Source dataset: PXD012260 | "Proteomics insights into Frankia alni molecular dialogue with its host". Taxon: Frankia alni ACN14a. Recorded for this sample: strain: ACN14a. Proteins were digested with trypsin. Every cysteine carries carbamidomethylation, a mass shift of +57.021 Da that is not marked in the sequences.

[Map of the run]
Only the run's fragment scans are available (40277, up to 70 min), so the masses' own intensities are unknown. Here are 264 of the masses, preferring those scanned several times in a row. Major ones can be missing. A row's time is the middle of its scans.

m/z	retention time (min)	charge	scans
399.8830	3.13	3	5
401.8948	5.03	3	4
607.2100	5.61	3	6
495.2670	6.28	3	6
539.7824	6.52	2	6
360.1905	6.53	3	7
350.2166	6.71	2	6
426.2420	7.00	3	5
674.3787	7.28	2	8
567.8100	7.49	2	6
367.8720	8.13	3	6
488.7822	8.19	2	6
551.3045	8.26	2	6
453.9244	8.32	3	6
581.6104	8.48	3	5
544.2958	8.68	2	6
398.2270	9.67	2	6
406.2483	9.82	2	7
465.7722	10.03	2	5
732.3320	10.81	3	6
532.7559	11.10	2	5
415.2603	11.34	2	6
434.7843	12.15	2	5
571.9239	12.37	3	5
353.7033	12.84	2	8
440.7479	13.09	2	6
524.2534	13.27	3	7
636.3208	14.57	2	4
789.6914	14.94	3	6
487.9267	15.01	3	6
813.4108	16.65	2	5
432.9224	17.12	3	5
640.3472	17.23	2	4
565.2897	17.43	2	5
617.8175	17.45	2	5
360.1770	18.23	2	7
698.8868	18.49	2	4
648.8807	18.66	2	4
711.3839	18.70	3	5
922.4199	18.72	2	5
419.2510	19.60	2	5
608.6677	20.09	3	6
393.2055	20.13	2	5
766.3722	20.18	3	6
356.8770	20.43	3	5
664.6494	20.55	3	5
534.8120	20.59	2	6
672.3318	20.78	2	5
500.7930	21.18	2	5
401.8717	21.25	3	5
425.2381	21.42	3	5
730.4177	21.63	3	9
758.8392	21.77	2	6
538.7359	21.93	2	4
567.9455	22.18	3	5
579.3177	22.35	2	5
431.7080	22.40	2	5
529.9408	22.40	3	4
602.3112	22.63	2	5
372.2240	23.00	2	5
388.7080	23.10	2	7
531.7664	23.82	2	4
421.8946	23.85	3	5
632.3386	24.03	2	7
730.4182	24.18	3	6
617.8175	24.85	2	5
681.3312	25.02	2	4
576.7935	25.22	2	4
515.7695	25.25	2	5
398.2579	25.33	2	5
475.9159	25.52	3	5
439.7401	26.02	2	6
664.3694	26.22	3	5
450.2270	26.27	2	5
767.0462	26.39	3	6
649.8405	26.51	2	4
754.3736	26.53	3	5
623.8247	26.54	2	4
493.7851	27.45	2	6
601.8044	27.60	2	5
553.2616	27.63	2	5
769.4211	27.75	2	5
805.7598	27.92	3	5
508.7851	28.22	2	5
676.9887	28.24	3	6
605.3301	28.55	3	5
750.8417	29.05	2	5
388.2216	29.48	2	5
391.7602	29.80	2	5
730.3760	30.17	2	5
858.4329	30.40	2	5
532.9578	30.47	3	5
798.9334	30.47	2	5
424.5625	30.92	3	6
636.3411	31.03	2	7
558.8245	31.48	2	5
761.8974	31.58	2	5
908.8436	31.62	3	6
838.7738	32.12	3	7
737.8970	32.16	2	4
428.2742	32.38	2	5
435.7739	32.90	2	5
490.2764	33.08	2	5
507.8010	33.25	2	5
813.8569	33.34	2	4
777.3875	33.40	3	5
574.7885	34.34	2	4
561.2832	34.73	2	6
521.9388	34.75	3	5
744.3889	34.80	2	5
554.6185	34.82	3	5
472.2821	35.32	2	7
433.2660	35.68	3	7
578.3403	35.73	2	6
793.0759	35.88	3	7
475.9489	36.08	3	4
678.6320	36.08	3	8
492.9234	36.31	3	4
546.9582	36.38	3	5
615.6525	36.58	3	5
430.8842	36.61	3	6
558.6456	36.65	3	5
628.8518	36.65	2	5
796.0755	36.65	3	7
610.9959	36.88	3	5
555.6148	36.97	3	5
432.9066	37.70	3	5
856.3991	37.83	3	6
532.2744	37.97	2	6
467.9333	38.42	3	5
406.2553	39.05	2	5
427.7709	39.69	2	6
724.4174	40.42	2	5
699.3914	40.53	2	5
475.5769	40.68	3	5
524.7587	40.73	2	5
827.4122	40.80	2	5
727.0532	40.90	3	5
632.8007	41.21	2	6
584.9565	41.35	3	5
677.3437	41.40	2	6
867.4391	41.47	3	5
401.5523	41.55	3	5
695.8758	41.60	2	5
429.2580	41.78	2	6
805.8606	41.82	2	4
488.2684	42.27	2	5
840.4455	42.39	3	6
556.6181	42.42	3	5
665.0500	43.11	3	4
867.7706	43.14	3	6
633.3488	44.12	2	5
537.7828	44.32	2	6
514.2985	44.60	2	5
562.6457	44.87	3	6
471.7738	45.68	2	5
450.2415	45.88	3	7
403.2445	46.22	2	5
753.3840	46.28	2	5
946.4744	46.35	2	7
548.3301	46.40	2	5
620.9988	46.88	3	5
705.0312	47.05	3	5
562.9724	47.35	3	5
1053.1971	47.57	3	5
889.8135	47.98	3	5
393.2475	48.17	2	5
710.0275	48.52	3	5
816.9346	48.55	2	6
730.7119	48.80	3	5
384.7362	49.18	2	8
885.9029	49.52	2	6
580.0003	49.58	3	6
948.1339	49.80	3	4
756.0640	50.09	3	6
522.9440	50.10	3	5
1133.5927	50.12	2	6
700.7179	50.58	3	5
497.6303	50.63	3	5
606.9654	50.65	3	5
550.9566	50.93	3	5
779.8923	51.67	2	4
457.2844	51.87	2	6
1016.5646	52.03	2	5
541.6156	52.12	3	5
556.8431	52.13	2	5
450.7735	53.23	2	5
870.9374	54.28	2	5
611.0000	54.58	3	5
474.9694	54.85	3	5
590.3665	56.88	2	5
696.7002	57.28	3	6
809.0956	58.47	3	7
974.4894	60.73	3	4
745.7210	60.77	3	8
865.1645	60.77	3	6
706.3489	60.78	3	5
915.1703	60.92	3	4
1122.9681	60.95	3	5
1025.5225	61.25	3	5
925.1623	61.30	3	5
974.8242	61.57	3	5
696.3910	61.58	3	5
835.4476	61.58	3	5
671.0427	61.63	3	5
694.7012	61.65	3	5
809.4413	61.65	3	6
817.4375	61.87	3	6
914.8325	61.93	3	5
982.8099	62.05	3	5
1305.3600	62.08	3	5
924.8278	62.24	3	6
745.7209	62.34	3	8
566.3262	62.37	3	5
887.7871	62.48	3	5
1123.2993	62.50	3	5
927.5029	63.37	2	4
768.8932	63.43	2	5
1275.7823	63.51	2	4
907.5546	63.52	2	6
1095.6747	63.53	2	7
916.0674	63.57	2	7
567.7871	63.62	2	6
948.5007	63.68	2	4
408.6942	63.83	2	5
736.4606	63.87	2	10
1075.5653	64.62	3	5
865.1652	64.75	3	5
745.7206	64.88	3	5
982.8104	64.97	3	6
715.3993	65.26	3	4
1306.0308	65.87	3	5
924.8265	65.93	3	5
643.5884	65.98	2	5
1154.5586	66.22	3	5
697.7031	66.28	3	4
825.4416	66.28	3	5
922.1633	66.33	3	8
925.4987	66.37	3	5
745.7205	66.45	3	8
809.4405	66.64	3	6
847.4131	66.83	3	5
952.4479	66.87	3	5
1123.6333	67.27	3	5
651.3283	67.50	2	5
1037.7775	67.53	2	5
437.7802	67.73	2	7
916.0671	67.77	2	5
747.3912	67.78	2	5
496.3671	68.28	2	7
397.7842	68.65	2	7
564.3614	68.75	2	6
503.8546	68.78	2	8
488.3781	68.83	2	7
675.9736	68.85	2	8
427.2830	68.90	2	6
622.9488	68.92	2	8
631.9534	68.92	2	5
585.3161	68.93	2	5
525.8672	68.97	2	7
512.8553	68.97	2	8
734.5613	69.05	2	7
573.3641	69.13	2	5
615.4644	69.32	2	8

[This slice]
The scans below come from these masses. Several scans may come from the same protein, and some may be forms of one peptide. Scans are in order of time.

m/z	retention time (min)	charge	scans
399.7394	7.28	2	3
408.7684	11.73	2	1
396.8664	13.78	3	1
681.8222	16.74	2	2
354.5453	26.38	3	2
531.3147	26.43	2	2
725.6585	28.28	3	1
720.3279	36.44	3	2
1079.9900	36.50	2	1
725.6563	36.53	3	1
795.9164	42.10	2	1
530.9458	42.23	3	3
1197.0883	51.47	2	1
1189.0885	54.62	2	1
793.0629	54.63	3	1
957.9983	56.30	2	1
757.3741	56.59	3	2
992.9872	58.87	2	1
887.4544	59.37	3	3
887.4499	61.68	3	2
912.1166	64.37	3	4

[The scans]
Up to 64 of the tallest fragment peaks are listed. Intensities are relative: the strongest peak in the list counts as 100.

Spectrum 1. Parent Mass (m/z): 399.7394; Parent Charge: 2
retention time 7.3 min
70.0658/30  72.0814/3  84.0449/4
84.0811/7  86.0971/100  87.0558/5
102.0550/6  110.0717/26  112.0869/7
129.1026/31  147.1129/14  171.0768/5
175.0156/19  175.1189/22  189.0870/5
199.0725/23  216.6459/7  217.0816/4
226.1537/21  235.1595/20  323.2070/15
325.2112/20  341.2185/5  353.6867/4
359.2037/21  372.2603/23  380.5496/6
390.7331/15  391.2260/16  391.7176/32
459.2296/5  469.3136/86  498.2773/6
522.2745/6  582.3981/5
What each peak is: 70.07 [immonium P]; 84.04 [immonium E-H2O]; 84.08 [immonium K-NH3]; 86.10 [immonium L/I]; 102.06 [a1]; 129.10 [y1-H2O]; 147.11 [y1]; 189.09 [a2]; 199.07 [b2-H2O]; 217.08 [b2]; 226.15 [internal PK]; 235.16 [y4++]; 323.21 [internal PPK]; 372.26 [y3]; 390.73 [precursor-H2O++]; 391.23 [precursor-NH3++]; 469.31 [y4]; 582.40 [y5]
Top hit: ESLPPKK 90%
Source protein: Propionyl-CoA carboxylase beta chain (PCCase) (Propanoyl-CoA:carbon dioxide ligase) (pcc, Q0RRE6)

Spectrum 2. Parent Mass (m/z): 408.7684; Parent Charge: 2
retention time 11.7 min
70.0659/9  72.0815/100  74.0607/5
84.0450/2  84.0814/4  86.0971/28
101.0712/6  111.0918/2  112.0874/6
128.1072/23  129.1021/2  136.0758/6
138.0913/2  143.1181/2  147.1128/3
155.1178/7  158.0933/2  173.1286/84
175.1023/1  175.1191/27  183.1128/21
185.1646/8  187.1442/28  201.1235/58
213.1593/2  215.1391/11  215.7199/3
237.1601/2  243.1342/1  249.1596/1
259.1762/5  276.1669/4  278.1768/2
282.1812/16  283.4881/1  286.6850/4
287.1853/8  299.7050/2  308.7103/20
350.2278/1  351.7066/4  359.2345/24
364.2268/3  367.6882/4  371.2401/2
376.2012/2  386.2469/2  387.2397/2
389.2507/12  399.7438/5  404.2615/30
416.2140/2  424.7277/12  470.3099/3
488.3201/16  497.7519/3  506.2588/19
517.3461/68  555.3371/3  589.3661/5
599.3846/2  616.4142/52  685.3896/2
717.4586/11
What each peak is: 72.08 [immonium V]; 74.06 [immonium T]; 84.08 [immonium K-NH3]; 86.10 [immonium L/I]; 112.09 [immonium R-NH3]; 129.10 [y1-H2O]; 147.11 [y1]; 173.13 [a2]; 183.11 [b2-H2O]; 185.16 [internal VI-CO]; 187.14 [internal IT-CO]; 201.12 [b2]; 213.16 [internal VI]; 215.14 [internal IT]; 259.18 [y4++]; 282.18 [b3-H2O]; 299.71 [y5-H2O++]; 308.71 [y5++]; 350.23 [y6-H2O++]; 359.23 [y6++]; 371.24 [internal ITR]; 386.25 [y3-H2O]; 404.26 [y3]; 470.31 [internal VITR]; 517.35 [y4]; 599.38 [y5-NH3]; 616.41 [y5]; 717.46 [y6]
Top hit: VTVITRK 99%
Source protein: Propionyl-CoA carboxylase beta chain (PCCase) (Propanoyl-CoA:carbon dioxide ligase) (pcc, Q0RRE6)

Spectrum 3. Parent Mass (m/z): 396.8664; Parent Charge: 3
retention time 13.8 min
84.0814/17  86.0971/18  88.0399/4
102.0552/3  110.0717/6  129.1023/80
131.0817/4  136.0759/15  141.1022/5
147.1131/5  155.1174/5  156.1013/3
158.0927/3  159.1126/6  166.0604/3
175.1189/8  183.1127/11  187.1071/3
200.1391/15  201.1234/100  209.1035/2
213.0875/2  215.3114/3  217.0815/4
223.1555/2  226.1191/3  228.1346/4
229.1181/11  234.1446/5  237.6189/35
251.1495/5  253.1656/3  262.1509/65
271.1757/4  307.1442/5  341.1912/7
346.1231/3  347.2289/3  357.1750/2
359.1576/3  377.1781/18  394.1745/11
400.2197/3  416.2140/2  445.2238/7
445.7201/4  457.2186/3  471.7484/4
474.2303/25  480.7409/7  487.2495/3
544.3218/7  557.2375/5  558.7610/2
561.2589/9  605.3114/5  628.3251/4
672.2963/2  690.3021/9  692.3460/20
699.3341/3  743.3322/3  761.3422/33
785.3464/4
What each peak is: 84.08 [immonium K-NH3]; 86.10 [immonium L/I]; 88.04 [a1]; 102.06 [immonium E]; 158.09 [y1-NH3]; 175.12 [y1]; 200.14 [internal AK]; 201.12 [a2]; 213.09 [internal PD]; 217.08 [internal ES]; 229.12 [b2]; 237.62 [y4++]; 262.15 [y2]; 271.18 [internal AKA]; 377.18 [y3]; 400.22 [internal AKAE]; 416.21 [internal KAES]; 445.22 [y8++]; 474.23 [y4]; 480.74 [y9++]; 561.26 [y5]; 628.33 [b6]; 672.30 [y6-H2O]; 690.30 [y6]; 743.33 [y7-H2O]; 761.34 [y7]
Top hit: DLAKAESPDSR 99%
Source protein: Propionyl-CoA carboxylase beta chain (PCCase) (Propanoyl-CoA:carbon dioxide ligase) (pcc, Q0RRE6)

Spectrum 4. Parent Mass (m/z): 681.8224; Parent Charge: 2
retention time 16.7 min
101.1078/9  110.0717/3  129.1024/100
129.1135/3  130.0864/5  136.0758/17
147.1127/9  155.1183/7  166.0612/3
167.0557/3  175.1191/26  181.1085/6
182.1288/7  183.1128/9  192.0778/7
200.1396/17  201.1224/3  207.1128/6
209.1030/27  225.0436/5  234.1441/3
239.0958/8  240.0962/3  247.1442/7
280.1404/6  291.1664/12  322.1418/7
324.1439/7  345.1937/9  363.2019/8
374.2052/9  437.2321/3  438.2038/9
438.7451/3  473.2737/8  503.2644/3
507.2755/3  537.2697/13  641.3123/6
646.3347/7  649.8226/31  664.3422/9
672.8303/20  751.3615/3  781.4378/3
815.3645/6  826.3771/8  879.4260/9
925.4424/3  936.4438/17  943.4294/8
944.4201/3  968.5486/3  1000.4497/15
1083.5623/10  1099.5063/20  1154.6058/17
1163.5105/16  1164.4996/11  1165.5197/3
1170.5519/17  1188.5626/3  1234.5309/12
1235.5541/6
What each peak is: 101.11 [a1]; 129.10 [y1-H2O]; 130.09 [y1-NH3]; 136.08 [immonium Y]; 147.11 [y1]; 182.13 [b2-H2O]; 183.11 [b2-NH3]; 200.14 [b2]; 234.14 [y2]; 291.17 [y3]; 345.19 [b3-H2O]; 363.20 [b3]; 374.21 [y4-CH4SO]; 438.20 [y4]; 473.27 [y5-CH4SO]; 537.27 [y5]; 649.82 [precursor-CH4SO++]; 751.36 [y7-CH4SO]; 815.36 [y7]; 826.38 [b8]; 879.43 [y9-CH4SO]; 925.44 [b9]; 936.44 [y10-CH4SO]; 943.43 [y9]; 1000.45 [y10]; 1099.51 [y11-CH4SO]; 1163.51 [y11]; 1170.55 [y12-CH4SO]; 1234.53 [y12]
Top hit: KAYGGAYDVM(+15.99)GSK 99%
Source protein: Propionyl-CoA carboxylase beta chain (PCCase) (Propanoyl-CoA:carbon dioxide ligase) (pcc, Q0RRE6)

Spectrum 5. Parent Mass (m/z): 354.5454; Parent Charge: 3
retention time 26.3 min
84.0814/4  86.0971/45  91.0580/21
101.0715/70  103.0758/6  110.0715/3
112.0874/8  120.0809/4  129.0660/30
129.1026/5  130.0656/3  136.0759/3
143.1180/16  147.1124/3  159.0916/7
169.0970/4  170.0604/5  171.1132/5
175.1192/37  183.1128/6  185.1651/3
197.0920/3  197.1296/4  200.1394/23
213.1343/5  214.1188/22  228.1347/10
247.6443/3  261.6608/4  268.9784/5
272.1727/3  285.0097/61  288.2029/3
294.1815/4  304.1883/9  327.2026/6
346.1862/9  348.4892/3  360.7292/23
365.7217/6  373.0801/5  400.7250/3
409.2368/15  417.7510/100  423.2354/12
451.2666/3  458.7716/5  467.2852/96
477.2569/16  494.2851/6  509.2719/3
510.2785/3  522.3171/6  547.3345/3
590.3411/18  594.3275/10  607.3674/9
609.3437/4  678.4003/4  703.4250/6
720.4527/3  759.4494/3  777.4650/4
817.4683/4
What each peak is: 86.10 [immonium L/I]; 101.07 [a2]; 112.09 [immonium R-NH3]; 129.07 [b2]; 136.08 [immonium Y]; 143.12 [internal AV-CO]; 171.11 [internal AV]; 175.12 [y1]; 200.14 [a3]; 214.12 [internal VN]; 228.13 [b3]; 247.64 [y3++]; 304.19 [y4++]; 327.20 [internal VNI]; 360.73 [y5++]; 409.24 [y6-NH3++]; 417.75 [y6++]; 458.77 [y7-NH3++]; 467.29 [y7++]; 477.26 [y3-NH3]; 494.29 [y3]; 590.34 [y4-NH3]; 607.37 [y4]; 703.43 [y5-NH3]; 720.45 [y5]; 817.47 [y6-NH3]
Top hit: GAVNIIYRR 99%
Source protein: Propionyl-CoA carboxylase beta chain (PCCase) (Propanoyl-CoA:carbon dioxide ligase) (pcc, Q0RRE6)

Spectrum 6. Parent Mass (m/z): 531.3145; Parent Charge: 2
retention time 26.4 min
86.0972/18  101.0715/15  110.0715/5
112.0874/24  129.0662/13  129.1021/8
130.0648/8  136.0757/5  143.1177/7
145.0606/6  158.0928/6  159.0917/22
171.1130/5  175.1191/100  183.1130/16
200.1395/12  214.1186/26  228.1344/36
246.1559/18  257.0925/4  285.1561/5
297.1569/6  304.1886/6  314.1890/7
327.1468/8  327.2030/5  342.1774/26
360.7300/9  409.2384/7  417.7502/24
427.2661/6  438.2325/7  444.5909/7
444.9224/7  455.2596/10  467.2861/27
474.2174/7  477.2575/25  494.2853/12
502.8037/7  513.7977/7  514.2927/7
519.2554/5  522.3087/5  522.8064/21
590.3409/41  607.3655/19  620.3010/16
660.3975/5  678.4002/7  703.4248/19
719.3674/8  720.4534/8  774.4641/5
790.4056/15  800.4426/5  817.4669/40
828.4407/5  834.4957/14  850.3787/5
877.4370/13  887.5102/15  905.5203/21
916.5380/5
The same neutral mass as scan 5, at another charge and at about the same time. Recurring here: scan 5's y1, y3, y4, y4++, y5, y5++, y6++ and y7++.
What each peak is: 86.10 [immonium L/I]; 101.07 [a2]; 112.09 [immonium R-NH3]; 129.07 [b2]; 136.08 [immonium Y]; 143.12 [internal AV-CO]; 158.09 [y1-NH3]; 171.11 [internal AV]; 175.12 [y1]; 200.14 [a3]; 214.12 [internal VN]; 228.13 [b3]; 285.16 [internal AVN]; 304.19 [y4++]; 327.20 [internal VNI]; 342.18 [b4]; 360.73 [y5++]; 409.24 [y6-NH3++]; 417.75 [y6++]; 427.27 [a5]; 438.23 [b5-NH3]; 455.26 [b5]; 467.29 [y7++]; 477.26 [y3-NH3]; 494.29 [y3]; 502.80 [y8++]; 522.31 [precursor-H2O++]; 522.81 [precursor-NH3++]; 590.34 [y4-NH3]; 607.37 [y4]; 703.42 [y5-NH3]; 720.45 [y5]; 817.47 [y6-NH3]; 834.50 [y6]; 887.51 [b8]; 916.54 [y7-NH3]
Top hit: GAVNIIYRR 99%
Source protein: Propionyl-CoA carboxylase beta chain (PCCase) (Propanoyl-CoA:carbon dioxide ligase) (pcc, Q0RRE6)
Another precursor seems to contribute: WSAVTSADAR, 2+, precursor 532.26. Ions: 246.16 [y2]; 519.26 [y5]; 620.30 [y6]; 719.37 [y7]; 790.41 [y8]; 877.44 [y9]

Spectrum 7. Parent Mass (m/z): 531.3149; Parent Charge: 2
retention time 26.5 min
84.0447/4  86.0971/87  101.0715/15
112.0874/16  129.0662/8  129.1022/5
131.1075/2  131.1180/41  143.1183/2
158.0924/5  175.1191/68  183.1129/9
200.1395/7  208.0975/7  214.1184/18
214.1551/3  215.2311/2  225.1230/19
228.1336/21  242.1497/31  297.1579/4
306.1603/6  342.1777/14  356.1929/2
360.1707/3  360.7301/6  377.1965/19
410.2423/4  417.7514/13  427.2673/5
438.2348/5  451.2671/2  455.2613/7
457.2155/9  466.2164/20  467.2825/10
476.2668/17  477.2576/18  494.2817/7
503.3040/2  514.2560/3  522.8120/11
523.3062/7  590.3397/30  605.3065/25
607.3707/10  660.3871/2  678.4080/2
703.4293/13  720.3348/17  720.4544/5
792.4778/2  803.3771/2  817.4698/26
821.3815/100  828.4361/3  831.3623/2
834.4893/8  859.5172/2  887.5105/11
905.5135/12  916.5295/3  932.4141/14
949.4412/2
The same precursor as scan 6 and at about the same time. Shared peaks include that scan's y1, y3, y4, y5, y5++, y6, y6++ and y7++.
What each peak is: 86.10 [immonium L/I]; 101.07 [a2]; 112.09 [immonium R-NH3]; 129.07 [b2]; 158.09 [y1-NH3]; 175.12 [y1]; 200.14 [a3]; 214.12 [internal VN]; 228.13 [b3]; 342.18 [b4]; 360.73 [y5++]; 417.75 [y6++]; 427.27 [a5]; 438.23 [b5-NH3]; 455.26 [b5]; 467.28 [y7++]; 477.26 [y3-NH3]; 494.28 [y3]; 590.34 [y4-NH3]; 607.37 [y4]; 703.43 [y5-NH3]; 720.45 [y5]; 817.47 [y6-NH3]; 834.49 [y6]; 859.52 [a8]; 887.51 [b8]; 916.53 [y7-NH3]
Top hit: GAVNIIYRR 99%
Source protein: Propionyl-CoA carboxylase beta chain (PCCase) (Propanoyl-CoA:carbon dioxide ligase) (pcc, Q0RRE6)
Another precursor seems to contribute: LQTDEVAMR, 2+, precursor 531.77. Ions: 242.15 [b2]; 306.16 [y2]; 377.20 [y3]; 476.27 [y4]; 605.31 [y5]; 720.33 [y6]; 821.38 [y7]; 949.44 [y8]

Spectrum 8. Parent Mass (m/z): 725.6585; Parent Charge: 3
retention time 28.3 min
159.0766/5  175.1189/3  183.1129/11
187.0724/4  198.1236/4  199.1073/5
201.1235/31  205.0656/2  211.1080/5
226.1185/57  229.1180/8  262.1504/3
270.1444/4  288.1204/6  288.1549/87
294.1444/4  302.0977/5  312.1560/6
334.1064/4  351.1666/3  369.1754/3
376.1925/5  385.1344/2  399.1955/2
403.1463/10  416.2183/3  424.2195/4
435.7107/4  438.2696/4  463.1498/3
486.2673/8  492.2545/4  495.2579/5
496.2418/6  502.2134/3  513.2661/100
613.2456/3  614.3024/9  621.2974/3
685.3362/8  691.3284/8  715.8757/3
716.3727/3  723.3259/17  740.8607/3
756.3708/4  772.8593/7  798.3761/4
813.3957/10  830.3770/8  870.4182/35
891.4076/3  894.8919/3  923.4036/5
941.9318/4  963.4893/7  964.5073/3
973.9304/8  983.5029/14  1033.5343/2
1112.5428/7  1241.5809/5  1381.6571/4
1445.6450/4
What each peak is: 175.12 [y1]; 201.12 [a2]; 211.11 [b2-H2O]; 229.12 [b2]; 262.15 [y2]; 288.12 [internal TGE]; 302.10 [internal GED]; 312.16 [b3-H2O]; 334.11 [internal GM(+15.99)E]; 369.18 [b4-H2O]; 376.19 [y3]; 403.15 [internal TGED]; 435.71 [y9++]; 463.15 [internal GM(+15.99)EE]; 492.25 [y10++]; 613.25 [b6-H2O]; 614.30 [y5]; 621.30 [y12++]; 685.34 [y6]; 691.33 [y14-CH4SO++]; 723.33 [y14++]; 740.86 [y15-CH4SO++]; 756.37 [y7]; 772.86 [y15++]; 798.38 [y16-CH4SO++]; 813.40 [y8]; 830.38 [y16++]; 870.42 [y9]; 891.41 [y18-CH4SO++]; 894.89 [y17++]; 923.40 [y18++]; 941.93 [y19-CH4SO++]; 973.93 [y19++]; 983.50 [y10]; 1112.54 [y11]; 1241.58 [y12]; 1445.65 [y14]
Top hit: EVTGEDVGM(+15.99)EELGGAATHNSR 99%
Source protein: Propionyl-CoA carboxylase beta chain (PCCase) (Propanoyl-CoA:carbon dioxide ligase) (pcc, Q0RRE6)

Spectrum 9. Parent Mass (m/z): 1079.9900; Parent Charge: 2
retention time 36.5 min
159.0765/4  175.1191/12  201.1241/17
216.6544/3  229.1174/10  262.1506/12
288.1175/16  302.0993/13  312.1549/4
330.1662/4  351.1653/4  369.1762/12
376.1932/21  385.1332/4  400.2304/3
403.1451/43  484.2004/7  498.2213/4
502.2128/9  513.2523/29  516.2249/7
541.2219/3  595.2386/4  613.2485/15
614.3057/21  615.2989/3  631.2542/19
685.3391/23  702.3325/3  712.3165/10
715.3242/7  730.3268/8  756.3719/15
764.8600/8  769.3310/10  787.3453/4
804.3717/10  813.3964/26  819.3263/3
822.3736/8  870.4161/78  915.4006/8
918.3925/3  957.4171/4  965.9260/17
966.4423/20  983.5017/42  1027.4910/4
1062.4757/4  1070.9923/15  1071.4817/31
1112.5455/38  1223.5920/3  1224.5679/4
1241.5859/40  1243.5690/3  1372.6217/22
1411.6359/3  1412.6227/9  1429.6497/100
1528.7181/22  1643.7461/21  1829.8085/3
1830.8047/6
Against scan 8, this peptide measures about 15.99 Da lighter. Shared peaks include that scan's y5, y6, y7, y8, y9, y10, y11 and y12. Shifted by that mass, divided by the ion's charge: that scan's y14 to 1429.65, y14++ to 715.32, y15++ to 764.86, y16++ to 822.37, y18++ to 915.40.
What each peak is: 159.08 [internal TG]; 175.12 [y1]; 201.12 [a2]; 229.12 [b2]; 262.15 [y2]; 288.12 [internal TGE]; 302.10 [internal GED]; 312.15 [b3-H2O]; 330.17 [b3]; 369.18 [b4-H2O]; 376.19 [y3]; 403.15 [internal TGED]; 498.22 [b5-H2O]; 513.25 [y4]; 516.22 [b5]; 613.25 [b6-H2O]; 614.31 [y5]; 631.25 [b6]; 685.34 [y6]; 702.33 [a7]; 712.32 [b7-H2O]; 715.32 [y14++]; 730.33 [b7]; 756.37 [y7]; 764.86 [y15++]; 769.33 [b8-H2O]; 787.35 [b8]; 813.40 [y8]; 822.37 [y16++]; 870.42 [y9]; 915.40 [y18++]; 918.39 [b9]; 957.42 [y19-NH3++]; 965.93 [y19++]; 983.50 [y10]; 1070.99 [precursor-H2O++]; 1071.48 [precursor-NH3++]; 1112.55 [y11]; 1224.57 [y12-NH3]; 1241.59 [y12]; 1372.62 [y13]; 1411.64 [y14-H2O]; 1412.62 [y14-NH3]; 1429.65 [y14]; 1528.72 [y15]; 1643.75 [y16]; 1829.81 [y18]; 1830.80 [y18 13C]
Top hit: EVTGEDVGMEELGGAATHNSR 99%
Source protein: Propionyl-CoA carboxylase beta chain (PCCase) (Propanoyl-CoA:carbon dioxide ligase) (pcc, Q0RRE6)

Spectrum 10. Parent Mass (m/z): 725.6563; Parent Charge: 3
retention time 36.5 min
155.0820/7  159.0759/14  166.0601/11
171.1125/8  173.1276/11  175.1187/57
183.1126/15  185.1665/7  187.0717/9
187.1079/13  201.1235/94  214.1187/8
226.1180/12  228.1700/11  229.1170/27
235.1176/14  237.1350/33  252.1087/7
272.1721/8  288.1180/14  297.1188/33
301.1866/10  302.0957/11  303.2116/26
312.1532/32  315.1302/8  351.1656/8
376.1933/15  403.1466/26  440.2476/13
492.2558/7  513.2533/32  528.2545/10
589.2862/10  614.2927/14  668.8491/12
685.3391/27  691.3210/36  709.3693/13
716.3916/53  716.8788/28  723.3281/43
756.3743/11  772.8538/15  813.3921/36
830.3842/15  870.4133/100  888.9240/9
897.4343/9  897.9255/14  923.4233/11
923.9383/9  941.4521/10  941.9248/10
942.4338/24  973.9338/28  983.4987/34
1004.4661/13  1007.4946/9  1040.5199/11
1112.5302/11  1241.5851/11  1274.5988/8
The same precursor as scan 8, but 8 min later. Shared peaks include scan 8's y10++, y11, y12, y14++, y15++, y16++, y18++ and y19++.
What each peak is: 159.08 [internal TG]; 171.11 [internal LG]; 175.12 [y1]; 187.07 [internal GE]; 201.12 [a2]; 229.12 [b2]; 252.11 [internal HN]; 288.12 [internal TGE]; 302.10 [internal GED]; 312.15 [b3-H2O]; 376.19 [y3]; 403.15 [internal TGED]; 492.26 [y10++]; 513.25 [y4]; 614.29 [y5]; 685.34 [y6]; 691.32 [y14-CH4SO++]; 723.33 [y14++]; 756.37 [y7]; 772.85 [y15++]; 813.39 [y8]; 830.38 [y16++]; 870.41 [y9]; 923.42 [y18++]; 941.92 [y19-CH4SO++]; 973.93 [y19++]; 983.50 [y10]; 1112.53 [y11]; 1241.59 [y12]
Top hit: EVTGEDVGM(+15.99)EELGGAATHNSR 99%
Source protein: Propionyl-CoA carboxylase beta chain (PCCase) (Propanoyl-CoA:carbon dioxide ligase) (pcc, Q0RRE6)

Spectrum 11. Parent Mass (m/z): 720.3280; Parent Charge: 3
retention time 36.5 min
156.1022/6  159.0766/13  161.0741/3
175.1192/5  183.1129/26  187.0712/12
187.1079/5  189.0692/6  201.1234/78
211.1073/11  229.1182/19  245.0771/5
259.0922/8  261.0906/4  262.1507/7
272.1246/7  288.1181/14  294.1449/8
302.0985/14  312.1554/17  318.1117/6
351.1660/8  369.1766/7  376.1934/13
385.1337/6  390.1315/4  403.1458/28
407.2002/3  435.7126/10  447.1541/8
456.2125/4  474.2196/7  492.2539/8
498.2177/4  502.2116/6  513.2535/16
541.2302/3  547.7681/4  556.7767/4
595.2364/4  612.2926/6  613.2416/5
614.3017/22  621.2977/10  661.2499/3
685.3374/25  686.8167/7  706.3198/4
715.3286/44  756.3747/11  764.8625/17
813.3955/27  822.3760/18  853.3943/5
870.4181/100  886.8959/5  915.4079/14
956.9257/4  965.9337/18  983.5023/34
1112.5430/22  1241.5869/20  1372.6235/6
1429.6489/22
Same neutral mass as scan 9, in a different charge state and at about the same time. The peaks in common include that scan's y12, y13, y14, y14++, y15++, y16++, y18++ and y19++.
What each peak is: 159.08 [internal TG]; 161.07 [internal GM-CO]; 175.12 [y1]; 187.07 [internal GE]; 189.07 [internal GM]; 201.12 [a2]; 211.11 [b2-H2O]; 229.12 [b2]; 245.08 [internal ED]; 259.09 [internal EE]; 261.09 [internal ME]; 262.15 [y2]; 272.12 [internal DVG]; 288.12 [internal TGE]; 302.10 [internal GED]; 312.16 [b3-H2O]; 318.11 [internal GME]; 369.18 [b4-H2O]; 376.19 [y3]; 390.13 [internal MEE]; 403.15 [internal TGED]; 407.20 [y8++]; 435.71 [y9++]; 447.15 [internal GMEE]; 492.25 [y10++]; 498.22 [b5-H2O]; 513.25 [y4]; 547.77 [y11-H2O++]; 556.78 [y11++]; 612.29 [y12-H2O++]; 613.24 [b6-H2O]; 614.30 [y5]; 621.30 [y12++]; 685.34 [y6]; 686.82 [y13++]; 706.32 [y14-H2O++]; 715.33 [y14++]; 756.37 [y7]; 764.86 [y15++]; 813.40 [y8]; 822.38 [y16++]; 853.39 [y9-NH3]; 870.42 [y9]; 886.90 [y17++]; 915.41 [y18++]; 956.93 [y19-H2O++]; 965.93 [y19++]; 983.50 [y10]; 1112.54 [y11]; 1241.59 [y12]; 1372.62 [y13]; 1429.65 [y14]
Top hit: EVTGEDVGMEELGGAATHNSR 99%
Source protein: Propionyl-CoA carboxylase beta chain (PCCase) (Propanoyl-CoA:carbon dioxide ligase) (pcc, Q0RRE6)

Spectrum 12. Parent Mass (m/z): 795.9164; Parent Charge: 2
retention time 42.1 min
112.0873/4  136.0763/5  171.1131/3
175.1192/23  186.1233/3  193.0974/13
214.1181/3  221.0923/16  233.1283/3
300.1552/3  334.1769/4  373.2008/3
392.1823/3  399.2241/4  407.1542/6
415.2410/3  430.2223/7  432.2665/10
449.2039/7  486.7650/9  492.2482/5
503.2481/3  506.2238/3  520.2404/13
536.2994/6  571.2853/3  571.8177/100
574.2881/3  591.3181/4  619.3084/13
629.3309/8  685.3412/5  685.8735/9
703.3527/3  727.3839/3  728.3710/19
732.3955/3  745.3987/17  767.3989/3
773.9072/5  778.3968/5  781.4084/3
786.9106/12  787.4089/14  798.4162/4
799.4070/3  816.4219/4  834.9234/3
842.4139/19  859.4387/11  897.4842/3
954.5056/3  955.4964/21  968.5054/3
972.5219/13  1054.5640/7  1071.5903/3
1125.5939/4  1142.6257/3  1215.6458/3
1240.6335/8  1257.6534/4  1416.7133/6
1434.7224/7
What each peak is: 112.09 [immonium R-NH3]; 136.08 [immonium Y]; 171.11 [internal AV]; 175.12 [y1]; 193.10 [a2]; 221.09 [b2]; 300.16 [internal LDA]; 334.18 [b3]; 392.18 [internal YLD]; 399.22 [internal LDAV]; 415.24 [y3-NH3]; 430.22 [y7++]; 432.27 [y3]; 449.20 [b4]; 486.77 [y8++]; 492.25 [a5]; 520.24 [b5]; 536.30 [y9++]; 571.29 [internal PSETR]; 571.82 [y10++]; 591.32 [a6]; 619.31 [b6]; 629.33 [y11++]; 685.87 [y12++]; 727.38 [y6-H2O]; 728.37 [y6-NH3]; 732.40 [b7]; 745.40 [y6]; 767.40 [y13++]; 786.91 [precursor-H2O++]; 787.41 [precursor-NH3++]; 842.41 [y7-NH3]; 859.44 [y7]; 954.51 [y8-H2O]; 955.50 [y8-NH3]; 972.52 [y8]; 1054.56 [y9-NH3]; 1071.59 [y9]; 1125.59 [y10-NH3]; 1142.63 [y10]; 1240.63 [y11-NH3]; 1257.65 [y11]; 1416.71 [b13]
Top hit: GYLDAVINPSETRR 99%
Source protein: Propionyl-CoA carboxylase beta chain (PCCase) (Propanoyl-CoA:carbon dioxide ligase) (pcc, Q0RRE6)

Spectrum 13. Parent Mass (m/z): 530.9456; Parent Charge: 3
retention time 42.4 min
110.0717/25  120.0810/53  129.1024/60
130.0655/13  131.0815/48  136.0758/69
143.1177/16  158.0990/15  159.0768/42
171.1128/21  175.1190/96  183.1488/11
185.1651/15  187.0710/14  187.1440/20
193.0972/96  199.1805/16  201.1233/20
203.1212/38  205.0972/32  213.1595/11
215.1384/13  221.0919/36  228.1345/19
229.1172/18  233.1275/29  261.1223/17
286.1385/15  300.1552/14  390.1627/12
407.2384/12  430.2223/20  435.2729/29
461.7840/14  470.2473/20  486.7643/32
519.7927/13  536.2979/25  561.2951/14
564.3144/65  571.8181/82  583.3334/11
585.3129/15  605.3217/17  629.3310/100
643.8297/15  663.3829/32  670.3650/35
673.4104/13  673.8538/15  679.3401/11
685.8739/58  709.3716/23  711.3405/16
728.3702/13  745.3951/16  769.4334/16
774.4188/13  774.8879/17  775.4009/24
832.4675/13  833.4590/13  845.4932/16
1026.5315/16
Same neutral mass as scan 12, in a different charge state and at about the same time. Recurring here: scan 12's y1, y6, y7++, y8++, y9++, y10++, y11++ and y12++.
What each peak is: 136.08 [immonium Y]; 175.12 [y1]; 193.10 [a2]; 221.09 [b2]; 286.14 [internal DAV]; 300.16 [internal LDA]; 430.22 [y7++]; 486.76 [y8++]; 536.30 [y9++]; 571.82 [y10++]; 629.33 [y11++]; 685.87 [y12++]; 728.37 [y6-NH3]; 745.40 [y6]
Top hit: GYLDAVINPSETRR 99%
Source protein: Propionyl-CoA carboxylase beta chain (PCCase) (Propanoyl-CoA:carbon dioxide ligase) (pcc, Q0RRE6)
Another precursor seems to contribute: FGVPYEQVSLSAHR, 3+, precursor 530.61. Ions: 205.10 [b2]; 470.25 [y4]; 583.33 [y5]; 670.37 [y6]; 769.43 [y7]; 1026.53 [y9]

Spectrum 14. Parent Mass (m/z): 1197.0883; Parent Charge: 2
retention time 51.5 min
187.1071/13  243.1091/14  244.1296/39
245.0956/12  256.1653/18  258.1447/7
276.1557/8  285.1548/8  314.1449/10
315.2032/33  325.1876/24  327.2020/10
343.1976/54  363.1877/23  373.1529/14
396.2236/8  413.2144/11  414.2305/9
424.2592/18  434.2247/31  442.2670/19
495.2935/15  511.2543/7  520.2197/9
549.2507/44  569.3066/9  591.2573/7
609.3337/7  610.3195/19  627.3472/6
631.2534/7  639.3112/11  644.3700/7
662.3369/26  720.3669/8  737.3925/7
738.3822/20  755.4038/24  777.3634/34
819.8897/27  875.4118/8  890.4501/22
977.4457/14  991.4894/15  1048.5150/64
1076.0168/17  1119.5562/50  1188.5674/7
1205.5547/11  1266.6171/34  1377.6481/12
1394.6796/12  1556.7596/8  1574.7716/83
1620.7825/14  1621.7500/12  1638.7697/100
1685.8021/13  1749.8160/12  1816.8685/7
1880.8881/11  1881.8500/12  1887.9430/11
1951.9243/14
What each peak is: 187.11 [b2]; 243.11 [internal NQ]; 244.13 [b3]; 245.10 [internal PM(+15.99)]; 256.17 [internal VGV]; 258.14 [y2-H2O]; 276.16 [y2]; 285.15 [internal VAN]; 314.14 [internal ANQ]; 315.20 [a4]; 325.19 [b4-H2O]; 327.20 [internal GVVA]; 343.20 [b4]; 363.19 [y3]; 373.15 [internal QPM(+15.99)]; 413.21 [internal VANQ]; 424.26 [b5-H2O]; 434.22 [y4]; 442.27 [b5]; 495.29 [b6-H2O]; 520.22 [internal PM(+15.99)QF]; 549.25 [y5]; 591.26 [internal PM(+15.99)QFA]; 609.33 [b7-H2O]; 610.32 [b7-NH3]; 627.35 [b7]; 662.34 [y6]; 737.39 [b8-H2O]; 738.38 [b8-NH3]; 755.40 [b8]; 777.36 [y7]; 819.89 [y15++]; 875.41 [y16-NH3++]; 890.45 [y8]; 991.49 [y9]; 1048.52 [y10]; 1119.56 [y11]; 1188.57 [precursor-NH3++]; 1266.62 [y12]; 1377.65 [y13-NH3]; 1394.68 [y13]; 1574.77 [y15-CH4SO]; 1621.75 [y15-NH3]; 1638.77 [y15]; 1749.82 [y16-NH3]; 1816.87 [y17-CH4SO]; 1880.89 [y17]; 1951.92 [y18]
Top hit: SVGVVANQPM(+15.99)QFAGTLDIDASEK 99%
Source protein: Propionyl-CoA carboxylase beta chain (PCCase) (Propanoyl-CoA:carbon dioxide ligase) (pcc, Q0RRE6)

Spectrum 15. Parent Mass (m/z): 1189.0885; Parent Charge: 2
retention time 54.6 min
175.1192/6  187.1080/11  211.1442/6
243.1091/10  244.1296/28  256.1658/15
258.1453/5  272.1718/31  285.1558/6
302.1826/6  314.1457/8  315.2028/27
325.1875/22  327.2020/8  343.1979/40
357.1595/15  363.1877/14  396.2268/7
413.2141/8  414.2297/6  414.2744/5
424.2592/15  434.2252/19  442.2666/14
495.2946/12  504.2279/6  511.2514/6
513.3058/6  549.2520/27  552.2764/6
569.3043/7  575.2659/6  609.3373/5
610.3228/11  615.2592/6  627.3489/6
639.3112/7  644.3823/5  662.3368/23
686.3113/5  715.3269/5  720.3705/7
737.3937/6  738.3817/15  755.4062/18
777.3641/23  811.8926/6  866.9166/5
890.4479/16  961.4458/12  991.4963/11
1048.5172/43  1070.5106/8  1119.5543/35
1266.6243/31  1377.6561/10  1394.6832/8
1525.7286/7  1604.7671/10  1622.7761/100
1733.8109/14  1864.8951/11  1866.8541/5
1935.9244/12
Compared with scan 14, the neutral mass is about 16.00 Da lighter. Recurring here: that scan's y6, y7, y8, y9, y10, y11, y12 and y13. Shifted by that mass, divided by the ion's charge: that scan's y15 to 1622.78, y15++ to 811.89, y18 to 1935.92.
What each peak is: 187.11 [b2]; 243.11 [internal NQ]; 244.13 [b3]; 256.17 [internal VGV]; 258.15 [y2-H2O]; 285.16 [internal VAN]; 314.15 [internal ANQ]; 315.20 [a4]; 325.19 [b4-H2O]; 327.20 [internal GVVA]; 343.20 [b4]; 357.16 [internal QPM]; 363.19 [y3]; 413.21 [internal VANQ]; 414.27 [a5]; 424.26 [b5-H2O]; 434.23 [y4]; 442.27 [b5]; 495.29 [b6-H2O]; 504.23 [internal PMQF]; 513.31 [b6]; 549.25 [y5]; 575.27 [internal PMQFA]; 609.34 [b7-H2O]; 610.32 [b7-NH3]; 627.35 [b7]; 662.34 [y6]; 737.39 [b8-H2O]; 738.38 [b8-NH3]; 755.41 [b8]; 777.36 [y7]; 811.89 [y15++]; 866.92 [y16-H2O++]; 890.45 [y8]; 991.50 [y9]; 1048.52 [y10]; 1119.55 [y11]; 1266.62 [y12]; 1377.66 [y13-NH3]; 1394.68 [y13]; 1525.73 [y14]; 1604.77 [y15-H2O]; 1622.78 [y15]; 1733.81 [y16-NH3]; 1935.92 [y18]
Top hit: SVGVVANQPMQFAGTLDIDASEK 99%
Source protein: Propionyl-CoA carboxylase beta chain (PCCase) (Propanoyl-CoA:carbon dioxide ligase) (pcc, Q0RRE6)

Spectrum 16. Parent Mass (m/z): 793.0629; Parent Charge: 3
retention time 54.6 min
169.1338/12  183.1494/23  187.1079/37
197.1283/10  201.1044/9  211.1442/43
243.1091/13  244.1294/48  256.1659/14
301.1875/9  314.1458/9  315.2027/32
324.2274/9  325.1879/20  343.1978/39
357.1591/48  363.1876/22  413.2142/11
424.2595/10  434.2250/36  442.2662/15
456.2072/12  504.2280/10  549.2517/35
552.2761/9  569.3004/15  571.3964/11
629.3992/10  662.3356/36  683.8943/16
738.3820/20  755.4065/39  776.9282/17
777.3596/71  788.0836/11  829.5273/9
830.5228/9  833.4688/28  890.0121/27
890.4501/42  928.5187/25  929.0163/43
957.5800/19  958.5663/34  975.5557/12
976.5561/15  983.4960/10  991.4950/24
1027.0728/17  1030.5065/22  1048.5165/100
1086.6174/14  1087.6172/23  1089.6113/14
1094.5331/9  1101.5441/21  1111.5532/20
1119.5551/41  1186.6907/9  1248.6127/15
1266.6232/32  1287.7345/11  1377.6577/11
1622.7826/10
Same neutral mass as scan 15, at another charge and at about the same time. The peaks in common include that scan's y6, y7, y8, y9, y10, y11, y12 and y15.
What each peak is: 187.11 [b2]; 243.11 [internal NQ]; 244.13 [b3]; 256.17 [internal VGV]; 314.15 [internal ANQ]; 315.20 [a4]; 325.19 [b4-H2O]; 343.20 [b4]; 357.16 [internal QPM]; 363.19 [y3]; 413.21 [internal VANQ]; 424.26 [b5-H2O]; 434.23 [y4]; 442.27 [b5]; 504.23 [internal PMQF]; 549.25 [y5]; 662.34 [y6]; 738.38 [b8-NH3]; 755.41 [b8]; 777.36 [y7]; 890.45 [y8]; 983.50 [b10]; 991.50 [y9]; 1030.51 [y10-H2O]; 1048.52 [y10]; 1094.53 [b11-NH3]; 1101.54 [y11-H2O]; 1111.55 [b11]; 1119.56 [y11]; 1248.61 [y12-H2O]; 1266.62 [y12]; 1377.66 [y13-NH3]; 1622.78 [y15]
Top hit: SVGVVANQPMQFAGTLDIDASEK 99%
Source protein: Propionyl-CoA carboxylase beta chain (PCCase) (Propanoyl-CoA:carbon dioxide ligase) (pcc, Q0RRE6)
Another precursor seems to contribute: LPIPVPSGVDITVEGATVTVKGPK, 3+, precursor 792.12. Ions: 211.14 [b2]; 301.19 [y3]; 324.23 [b3]; 629.40 [y6]; 957.58 [y10]; 975.56 [b10]; 1086.62 [y11]

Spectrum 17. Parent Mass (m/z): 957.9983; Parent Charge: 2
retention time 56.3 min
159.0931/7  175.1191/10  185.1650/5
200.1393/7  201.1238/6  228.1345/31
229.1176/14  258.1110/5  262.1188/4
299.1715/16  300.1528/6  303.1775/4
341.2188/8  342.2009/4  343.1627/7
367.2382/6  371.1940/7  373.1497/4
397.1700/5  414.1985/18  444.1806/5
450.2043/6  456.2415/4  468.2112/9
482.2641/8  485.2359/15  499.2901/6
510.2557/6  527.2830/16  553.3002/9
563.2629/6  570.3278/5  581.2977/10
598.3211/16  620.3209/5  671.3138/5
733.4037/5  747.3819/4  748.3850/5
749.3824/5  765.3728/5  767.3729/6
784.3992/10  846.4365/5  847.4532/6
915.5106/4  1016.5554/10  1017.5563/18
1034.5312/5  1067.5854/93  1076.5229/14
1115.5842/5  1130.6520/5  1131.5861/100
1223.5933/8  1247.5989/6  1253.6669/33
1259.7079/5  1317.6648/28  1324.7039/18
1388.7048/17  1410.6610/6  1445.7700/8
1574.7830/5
What each peak is: 159.09 [immonium W]; 175.12 [y1]; 299.17 [internal NLA]; 300.15 [b3]; 303.18 [y3]; 341.22 [internal INL]; 343.16 [internal DIN]; 397.17 [b4-NH3]; 414.20 [b4]; 499.29 [a5]; 510.26 [b5-NH3]; 527.28 [b5]; 570.33 [a6]; 581.30 [b6-NH3]; 598.32 [b6]; 620.32 [y6]; 733.40 [y7]; 767.37 [b7-NH3]; 784.40 [b7]; 1034.53 [y10]; 1067.59 [y11-CH4SO]; 1131.59 [y11]; 1253.67 [y12-CH4SO]; 1317.66 [y12]; 1324.70 [y13-CH4SO]; 1388.70 [y13]
Top hit: ADINLAWPTAEIAVM(+15.99)GAR 90%
Source protein: Propionyl-CoA carboxylase beta chain (PCCase) (Propanoyl-CoA:carbon dioxide ligase) (pcc, Q0RRE6)

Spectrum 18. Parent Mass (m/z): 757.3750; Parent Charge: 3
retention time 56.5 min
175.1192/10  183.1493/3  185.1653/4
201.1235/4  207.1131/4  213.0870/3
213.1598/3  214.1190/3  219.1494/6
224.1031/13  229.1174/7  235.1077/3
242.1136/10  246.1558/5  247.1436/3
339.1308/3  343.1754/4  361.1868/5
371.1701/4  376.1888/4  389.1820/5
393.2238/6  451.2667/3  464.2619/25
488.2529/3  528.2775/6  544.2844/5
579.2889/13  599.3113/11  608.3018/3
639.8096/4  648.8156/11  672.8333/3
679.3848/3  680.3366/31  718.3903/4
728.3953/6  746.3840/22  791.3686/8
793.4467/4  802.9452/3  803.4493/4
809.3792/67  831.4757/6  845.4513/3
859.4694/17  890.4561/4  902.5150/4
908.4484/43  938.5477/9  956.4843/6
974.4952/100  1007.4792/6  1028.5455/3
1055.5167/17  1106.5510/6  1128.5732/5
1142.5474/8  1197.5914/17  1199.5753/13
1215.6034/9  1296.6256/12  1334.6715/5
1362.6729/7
What each peak is: 175.12 [y1]; 207.11 [internal SF-CO]; 213.09 [internal DP]; 219.15 [internal FV-CO]; 224.10 [internal PGS-H2O]; 235.11 [internal SF]; 242.11 [internal PGS]; 246.16 [y2]; 247.14 [internal FV]; 376.19 [internal FLD]; 389.18 [internal PGSF]; 393.22 [y3]; 464.26 [y4]; 488.25 [internal PGSFV]; 528.28 [b4]; 579.29 [y5]; 599.31 [b5]; 608.30 [b11++]; 639.81 [y12-H2O++]; 648.82 [y12++]; 672.83 [b12-H2O++]; 680.34 [y6]; 718.39 [a6]; 746.38 [b6]; 791.37 [y7-H2O]; 809.38 [y7]; 831.48 [a7]; 859.47 [b7]; 908.45 [y8]; 956.48 [b8-H2O]; 974.50 [b8]; 1055.52 [y9]; 1128.57 [b10]; 1142.55 [y10]; 1197.59 [b11-H2O]; 1199.58 [y11]; 1215.60 [b11]; 1296.63 [y12]; 1334.67 [a12]; 1362.67 [b12]
Top hit: ERIEAFLDPGSFVETDAFAR 99%
Source protein: Propionyl-CoA carboxylase beta chain (PCCase) (Propanoyl-CoA:carbon dioxide ligase) (pcc, Q0RRE6)
Another precursor seems to contribute: DLAHVLDDGAVVEPIAIGSPAGR, 3+, precursor 758.07. Ions: 229.12 [b2]; 544.28 [y6]; 938.55 [y10]; 1007.48 [b10]; 1106.55 [b11]

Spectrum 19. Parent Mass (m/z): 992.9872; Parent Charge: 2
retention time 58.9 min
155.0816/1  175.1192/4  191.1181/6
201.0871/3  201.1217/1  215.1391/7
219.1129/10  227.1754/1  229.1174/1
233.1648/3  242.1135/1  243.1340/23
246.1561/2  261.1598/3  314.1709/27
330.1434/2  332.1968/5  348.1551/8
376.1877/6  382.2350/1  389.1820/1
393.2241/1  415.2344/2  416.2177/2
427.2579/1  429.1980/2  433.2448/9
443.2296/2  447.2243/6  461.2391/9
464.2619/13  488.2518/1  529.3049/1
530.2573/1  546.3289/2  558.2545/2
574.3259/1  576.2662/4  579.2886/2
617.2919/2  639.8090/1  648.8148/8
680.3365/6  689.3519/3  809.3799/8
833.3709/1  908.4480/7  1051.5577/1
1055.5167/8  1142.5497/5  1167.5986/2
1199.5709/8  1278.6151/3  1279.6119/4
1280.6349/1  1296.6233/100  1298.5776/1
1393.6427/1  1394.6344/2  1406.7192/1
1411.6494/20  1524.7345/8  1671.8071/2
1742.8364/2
Compared with scan 18, this peptide measures about 285.14 Da lighter. The peaks in common include scan 18's y6, y7, y8, y9, y10, y11, y12 and y12++. Shifted by that mass: that scan's b4 to 243.13 (b2 here), b5 to 314.17 (b3 here), b6 to 461.24 (b4 here), b7 to 574.33 (b5 here), b8 to 689.35 (b6 here).
What each peak is: 155.08 [internal PG]; 175.12 [y1]; 191.12 [internal AF-CO]; 201.09 [internal EA]; 201.12 [internal LD-CO]; 215.14 [a2]; 219.11 [internal AF]; 229.12 [internal LD]; 233.16 [internal FL-CO]; 242.11 [internal PGS]; 243.13 [b2]; 246.16 [y2]; 261.16 [internal FL]; 314.17 [b3]; 330.14 [internal EAF-H2O]; 332.20 [internal AFL]; 348.16 [internal EAF]; 376.19 [internal FLD]; 389.18 [internal PGSF]; 393.22 [y3]; 433.24 [a4]; 443.23 [b4-H2O]; 447.22 [internal AFLD]; 461.24 [b4]; 464.26 [y4]; 488.25 [internal PGSFV]; 546.33 [a5]; 574.33 [b5]; 579.29 [y5]; 617.29 [internal PGSFVE]; 639.81 [y12-H2O++]; 648.81 [y12++]; 680.34 [y6]; 689.35 [b6]; 809.38 [y7]; 908.45 [y8]; 1055.52 [y9]; 1142.55 [y10]; 1199.57 [y11]; 1278.62 [y12-H2O]; 1279.61 [y12-H2O 13C]; 1296.62 [y12]; 1393.64 [y13-H2O]; 1394.63 [y13-NH3]; 1411.65 [y13]; 1524.73 [y14]; 1671.81 [y15]; 1742.84 [y16]
Top hit: IEAFLDPGSFVETDAFAR 99%
Source protein: Propionyl-CoA carboxylase beta chain (PCCase) (Propanoyl-CoA:carbon dioxide ligase) (pcc, Q0RRE6)

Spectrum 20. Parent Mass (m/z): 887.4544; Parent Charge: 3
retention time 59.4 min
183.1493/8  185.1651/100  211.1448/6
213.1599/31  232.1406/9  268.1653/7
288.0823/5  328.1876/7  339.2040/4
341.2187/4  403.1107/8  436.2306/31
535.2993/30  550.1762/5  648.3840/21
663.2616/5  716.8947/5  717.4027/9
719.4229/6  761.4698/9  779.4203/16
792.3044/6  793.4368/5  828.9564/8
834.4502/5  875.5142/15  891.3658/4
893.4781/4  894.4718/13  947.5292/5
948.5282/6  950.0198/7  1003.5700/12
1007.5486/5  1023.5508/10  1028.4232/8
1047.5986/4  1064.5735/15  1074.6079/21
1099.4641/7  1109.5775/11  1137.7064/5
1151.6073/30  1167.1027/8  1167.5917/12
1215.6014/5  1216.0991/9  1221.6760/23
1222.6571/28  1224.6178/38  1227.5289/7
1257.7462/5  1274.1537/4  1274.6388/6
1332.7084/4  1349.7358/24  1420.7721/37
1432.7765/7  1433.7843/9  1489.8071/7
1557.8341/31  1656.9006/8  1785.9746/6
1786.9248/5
What each peak is: 185.17 [a2]; 213.16 [b2]; 232.14 [y2]; 288.08 [internal DDG]; 328.19 [b3]; 403.11 [internal DDGD]; 436.23 [y4]; 535.30 [y5]; 648.38 [y6]; 761.47 [y7]; 779.42 [y14++]; 828.96 [y15++]; 875.51 [y8]; 893.48 [y16++]; 950.02 [y17++]; 1003.57 [y9]; 1023.55 [y18++]; 1074.61 [y10]; 1109.58 [y20++]; 1167.10 [y21++]; 1215.60 [y22-H2O++]; 1216.10 [y22-NH3++]; 1221.68 [y11]; 1332.71 [y12-NH3]; 1349.74 [y12]; 1420.77 [y13]; 1557.83 [y14]; 1656.90 [y15]
Top hit: LVDDGDFLEVHAQFAQNLIVGFGR 99%
Source protein: Propionyl-CoA carboxylase beta chain (PCCase) (Propanoyl-CoA:carbon dioxide ligase) (pcc, Q0RRE6)
Another precursor seems to contribute: VALGPLASGLTFAELASR, 2+, precursor 887.00. Ions: 341.22 [b4]; 894.47 [y8]; 1007.55 [y9]; 1064.57 [y10]; 1151.61 [y11]; 1432.78 [y14]; 1489.81 [y15]

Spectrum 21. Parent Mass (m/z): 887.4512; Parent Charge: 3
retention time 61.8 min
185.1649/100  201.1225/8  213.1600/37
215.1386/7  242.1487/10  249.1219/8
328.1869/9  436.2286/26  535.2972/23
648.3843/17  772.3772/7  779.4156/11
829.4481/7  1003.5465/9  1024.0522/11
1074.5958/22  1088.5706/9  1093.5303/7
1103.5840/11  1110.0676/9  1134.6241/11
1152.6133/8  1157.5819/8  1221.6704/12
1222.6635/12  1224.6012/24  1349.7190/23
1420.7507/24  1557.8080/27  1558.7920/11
Same precursor as scan 20, but 2 min later. Shared peaks include that scan's y5, y6, y10, y11, y12, y13, y14 and y14++.
What each peak is: 185.16 [a2]; 213.16 [b2]; 328.19 [b3]; 436.23 [y4]; 535.30 [y5]; 648.38 [y6]; 779.42 [y14++]; 1074.60 [y10]; 1221.67 [y11]; 1222.66 [y11 13C]; 1224.60 [y22++]; 1349.72 [y12]; 1420.75 [y13]; 1557.81 [y14]
Top hit: LVDDGDFLEVHAQFAQNLIVGFGR 90%
Source protein: Propionyl-CoA carboxylase beta chain (PCCase) (Propanoyl-CoA:carbon dioxide ligase) (pcc, Q0RRE6)

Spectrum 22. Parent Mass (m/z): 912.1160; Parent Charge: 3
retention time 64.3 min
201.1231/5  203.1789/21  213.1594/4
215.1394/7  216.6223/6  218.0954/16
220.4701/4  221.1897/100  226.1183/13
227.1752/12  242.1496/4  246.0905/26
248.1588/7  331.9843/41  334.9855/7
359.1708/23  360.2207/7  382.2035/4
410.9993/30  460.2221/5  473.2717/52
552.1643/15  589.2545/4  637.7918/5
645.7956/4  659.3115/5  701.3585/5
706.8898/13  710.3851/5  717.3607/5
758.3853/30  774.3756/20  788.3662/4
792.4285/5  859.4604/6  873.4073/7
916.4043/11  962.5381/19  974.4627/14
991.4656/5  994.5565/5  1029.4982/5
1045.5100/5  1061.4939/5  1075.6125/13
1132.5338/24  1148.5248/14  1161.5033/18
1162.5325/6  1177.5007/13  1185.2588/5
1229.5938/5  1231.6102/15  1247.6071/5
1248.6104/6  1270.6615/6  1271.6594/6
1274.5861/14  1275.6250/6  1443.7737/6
What each peak is: none made
Top hit: unidentified

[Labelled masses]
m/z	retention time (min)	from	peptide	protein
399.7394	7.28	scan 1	ESLPPKK	pcc
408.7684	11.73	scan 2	VTVITRK	pcc
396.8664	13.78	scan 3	DLAKAESPDSR	pcc
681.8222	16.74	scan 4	KAYGGAYDVM(+15.99)GSK	pcc
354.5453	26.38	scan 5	GAVNIIYRR	pcc
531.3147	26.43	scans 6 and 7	GAVNIIYRR	pcc
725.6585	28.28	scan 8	EVTGEDVGM(+15.99)EELGGAATHNSR	pcc
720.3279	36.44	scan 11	EVTGEDVGMEELGGAATHNSR	pcc
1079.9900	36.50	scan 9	EVTGEDVGMEELGGAATHNSR	pcc
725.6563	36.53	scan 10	EVTGEDVGM(+15.99)EELGGAATHNSR	pcc
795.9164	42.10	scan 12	GYLDAVINPSETRR	pcc
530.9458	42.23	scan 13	GYLDAVINPSETRR	pcc
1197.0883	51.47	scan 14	SVGVVANQPM(+15.99)QFAGTLDIDASEK	pcc
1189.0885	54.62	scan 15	SVGVVANQPMQFAGTLDIDASEK	pcc
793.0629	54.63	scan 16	SVGVVANQPMQFAGTLDIDASEK	pcc
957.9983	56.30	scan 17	ADINLAWPTAEIAVM(+15.99)GAR	pcc
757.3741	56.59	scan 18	ERIEAFLDPGSFVETDAFAR	pcc
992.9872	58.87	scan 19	IEAFLDPGSFVETDAFAR	pcc
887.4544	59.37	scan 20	LVDDGDFLEVHAQFAQNLIVGFGR	pcc
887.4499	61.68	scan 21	LVDDGDFLEVHAQFAQNLIVGFGR	pcc
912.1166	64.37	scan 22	not assigned	-

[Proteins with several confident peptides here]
- Scans 1, 2, 3, 4, 5, 6, 7, 8, 9, 10, 11, 12, 13, 14, 15, 16, 17, 18, 19, 20 and 21: 12 peptides of Propionyl-CoA carboxylase beta chain (PCCase) (Propanoyl-CoA:carbon dioxide ligase) (pcc, Q0RRE6). These scans cover residues 5-24, 168-188, 259-282, 287-309, 363-381, 385-422, 444-457 and 471-477 of its 483 residues.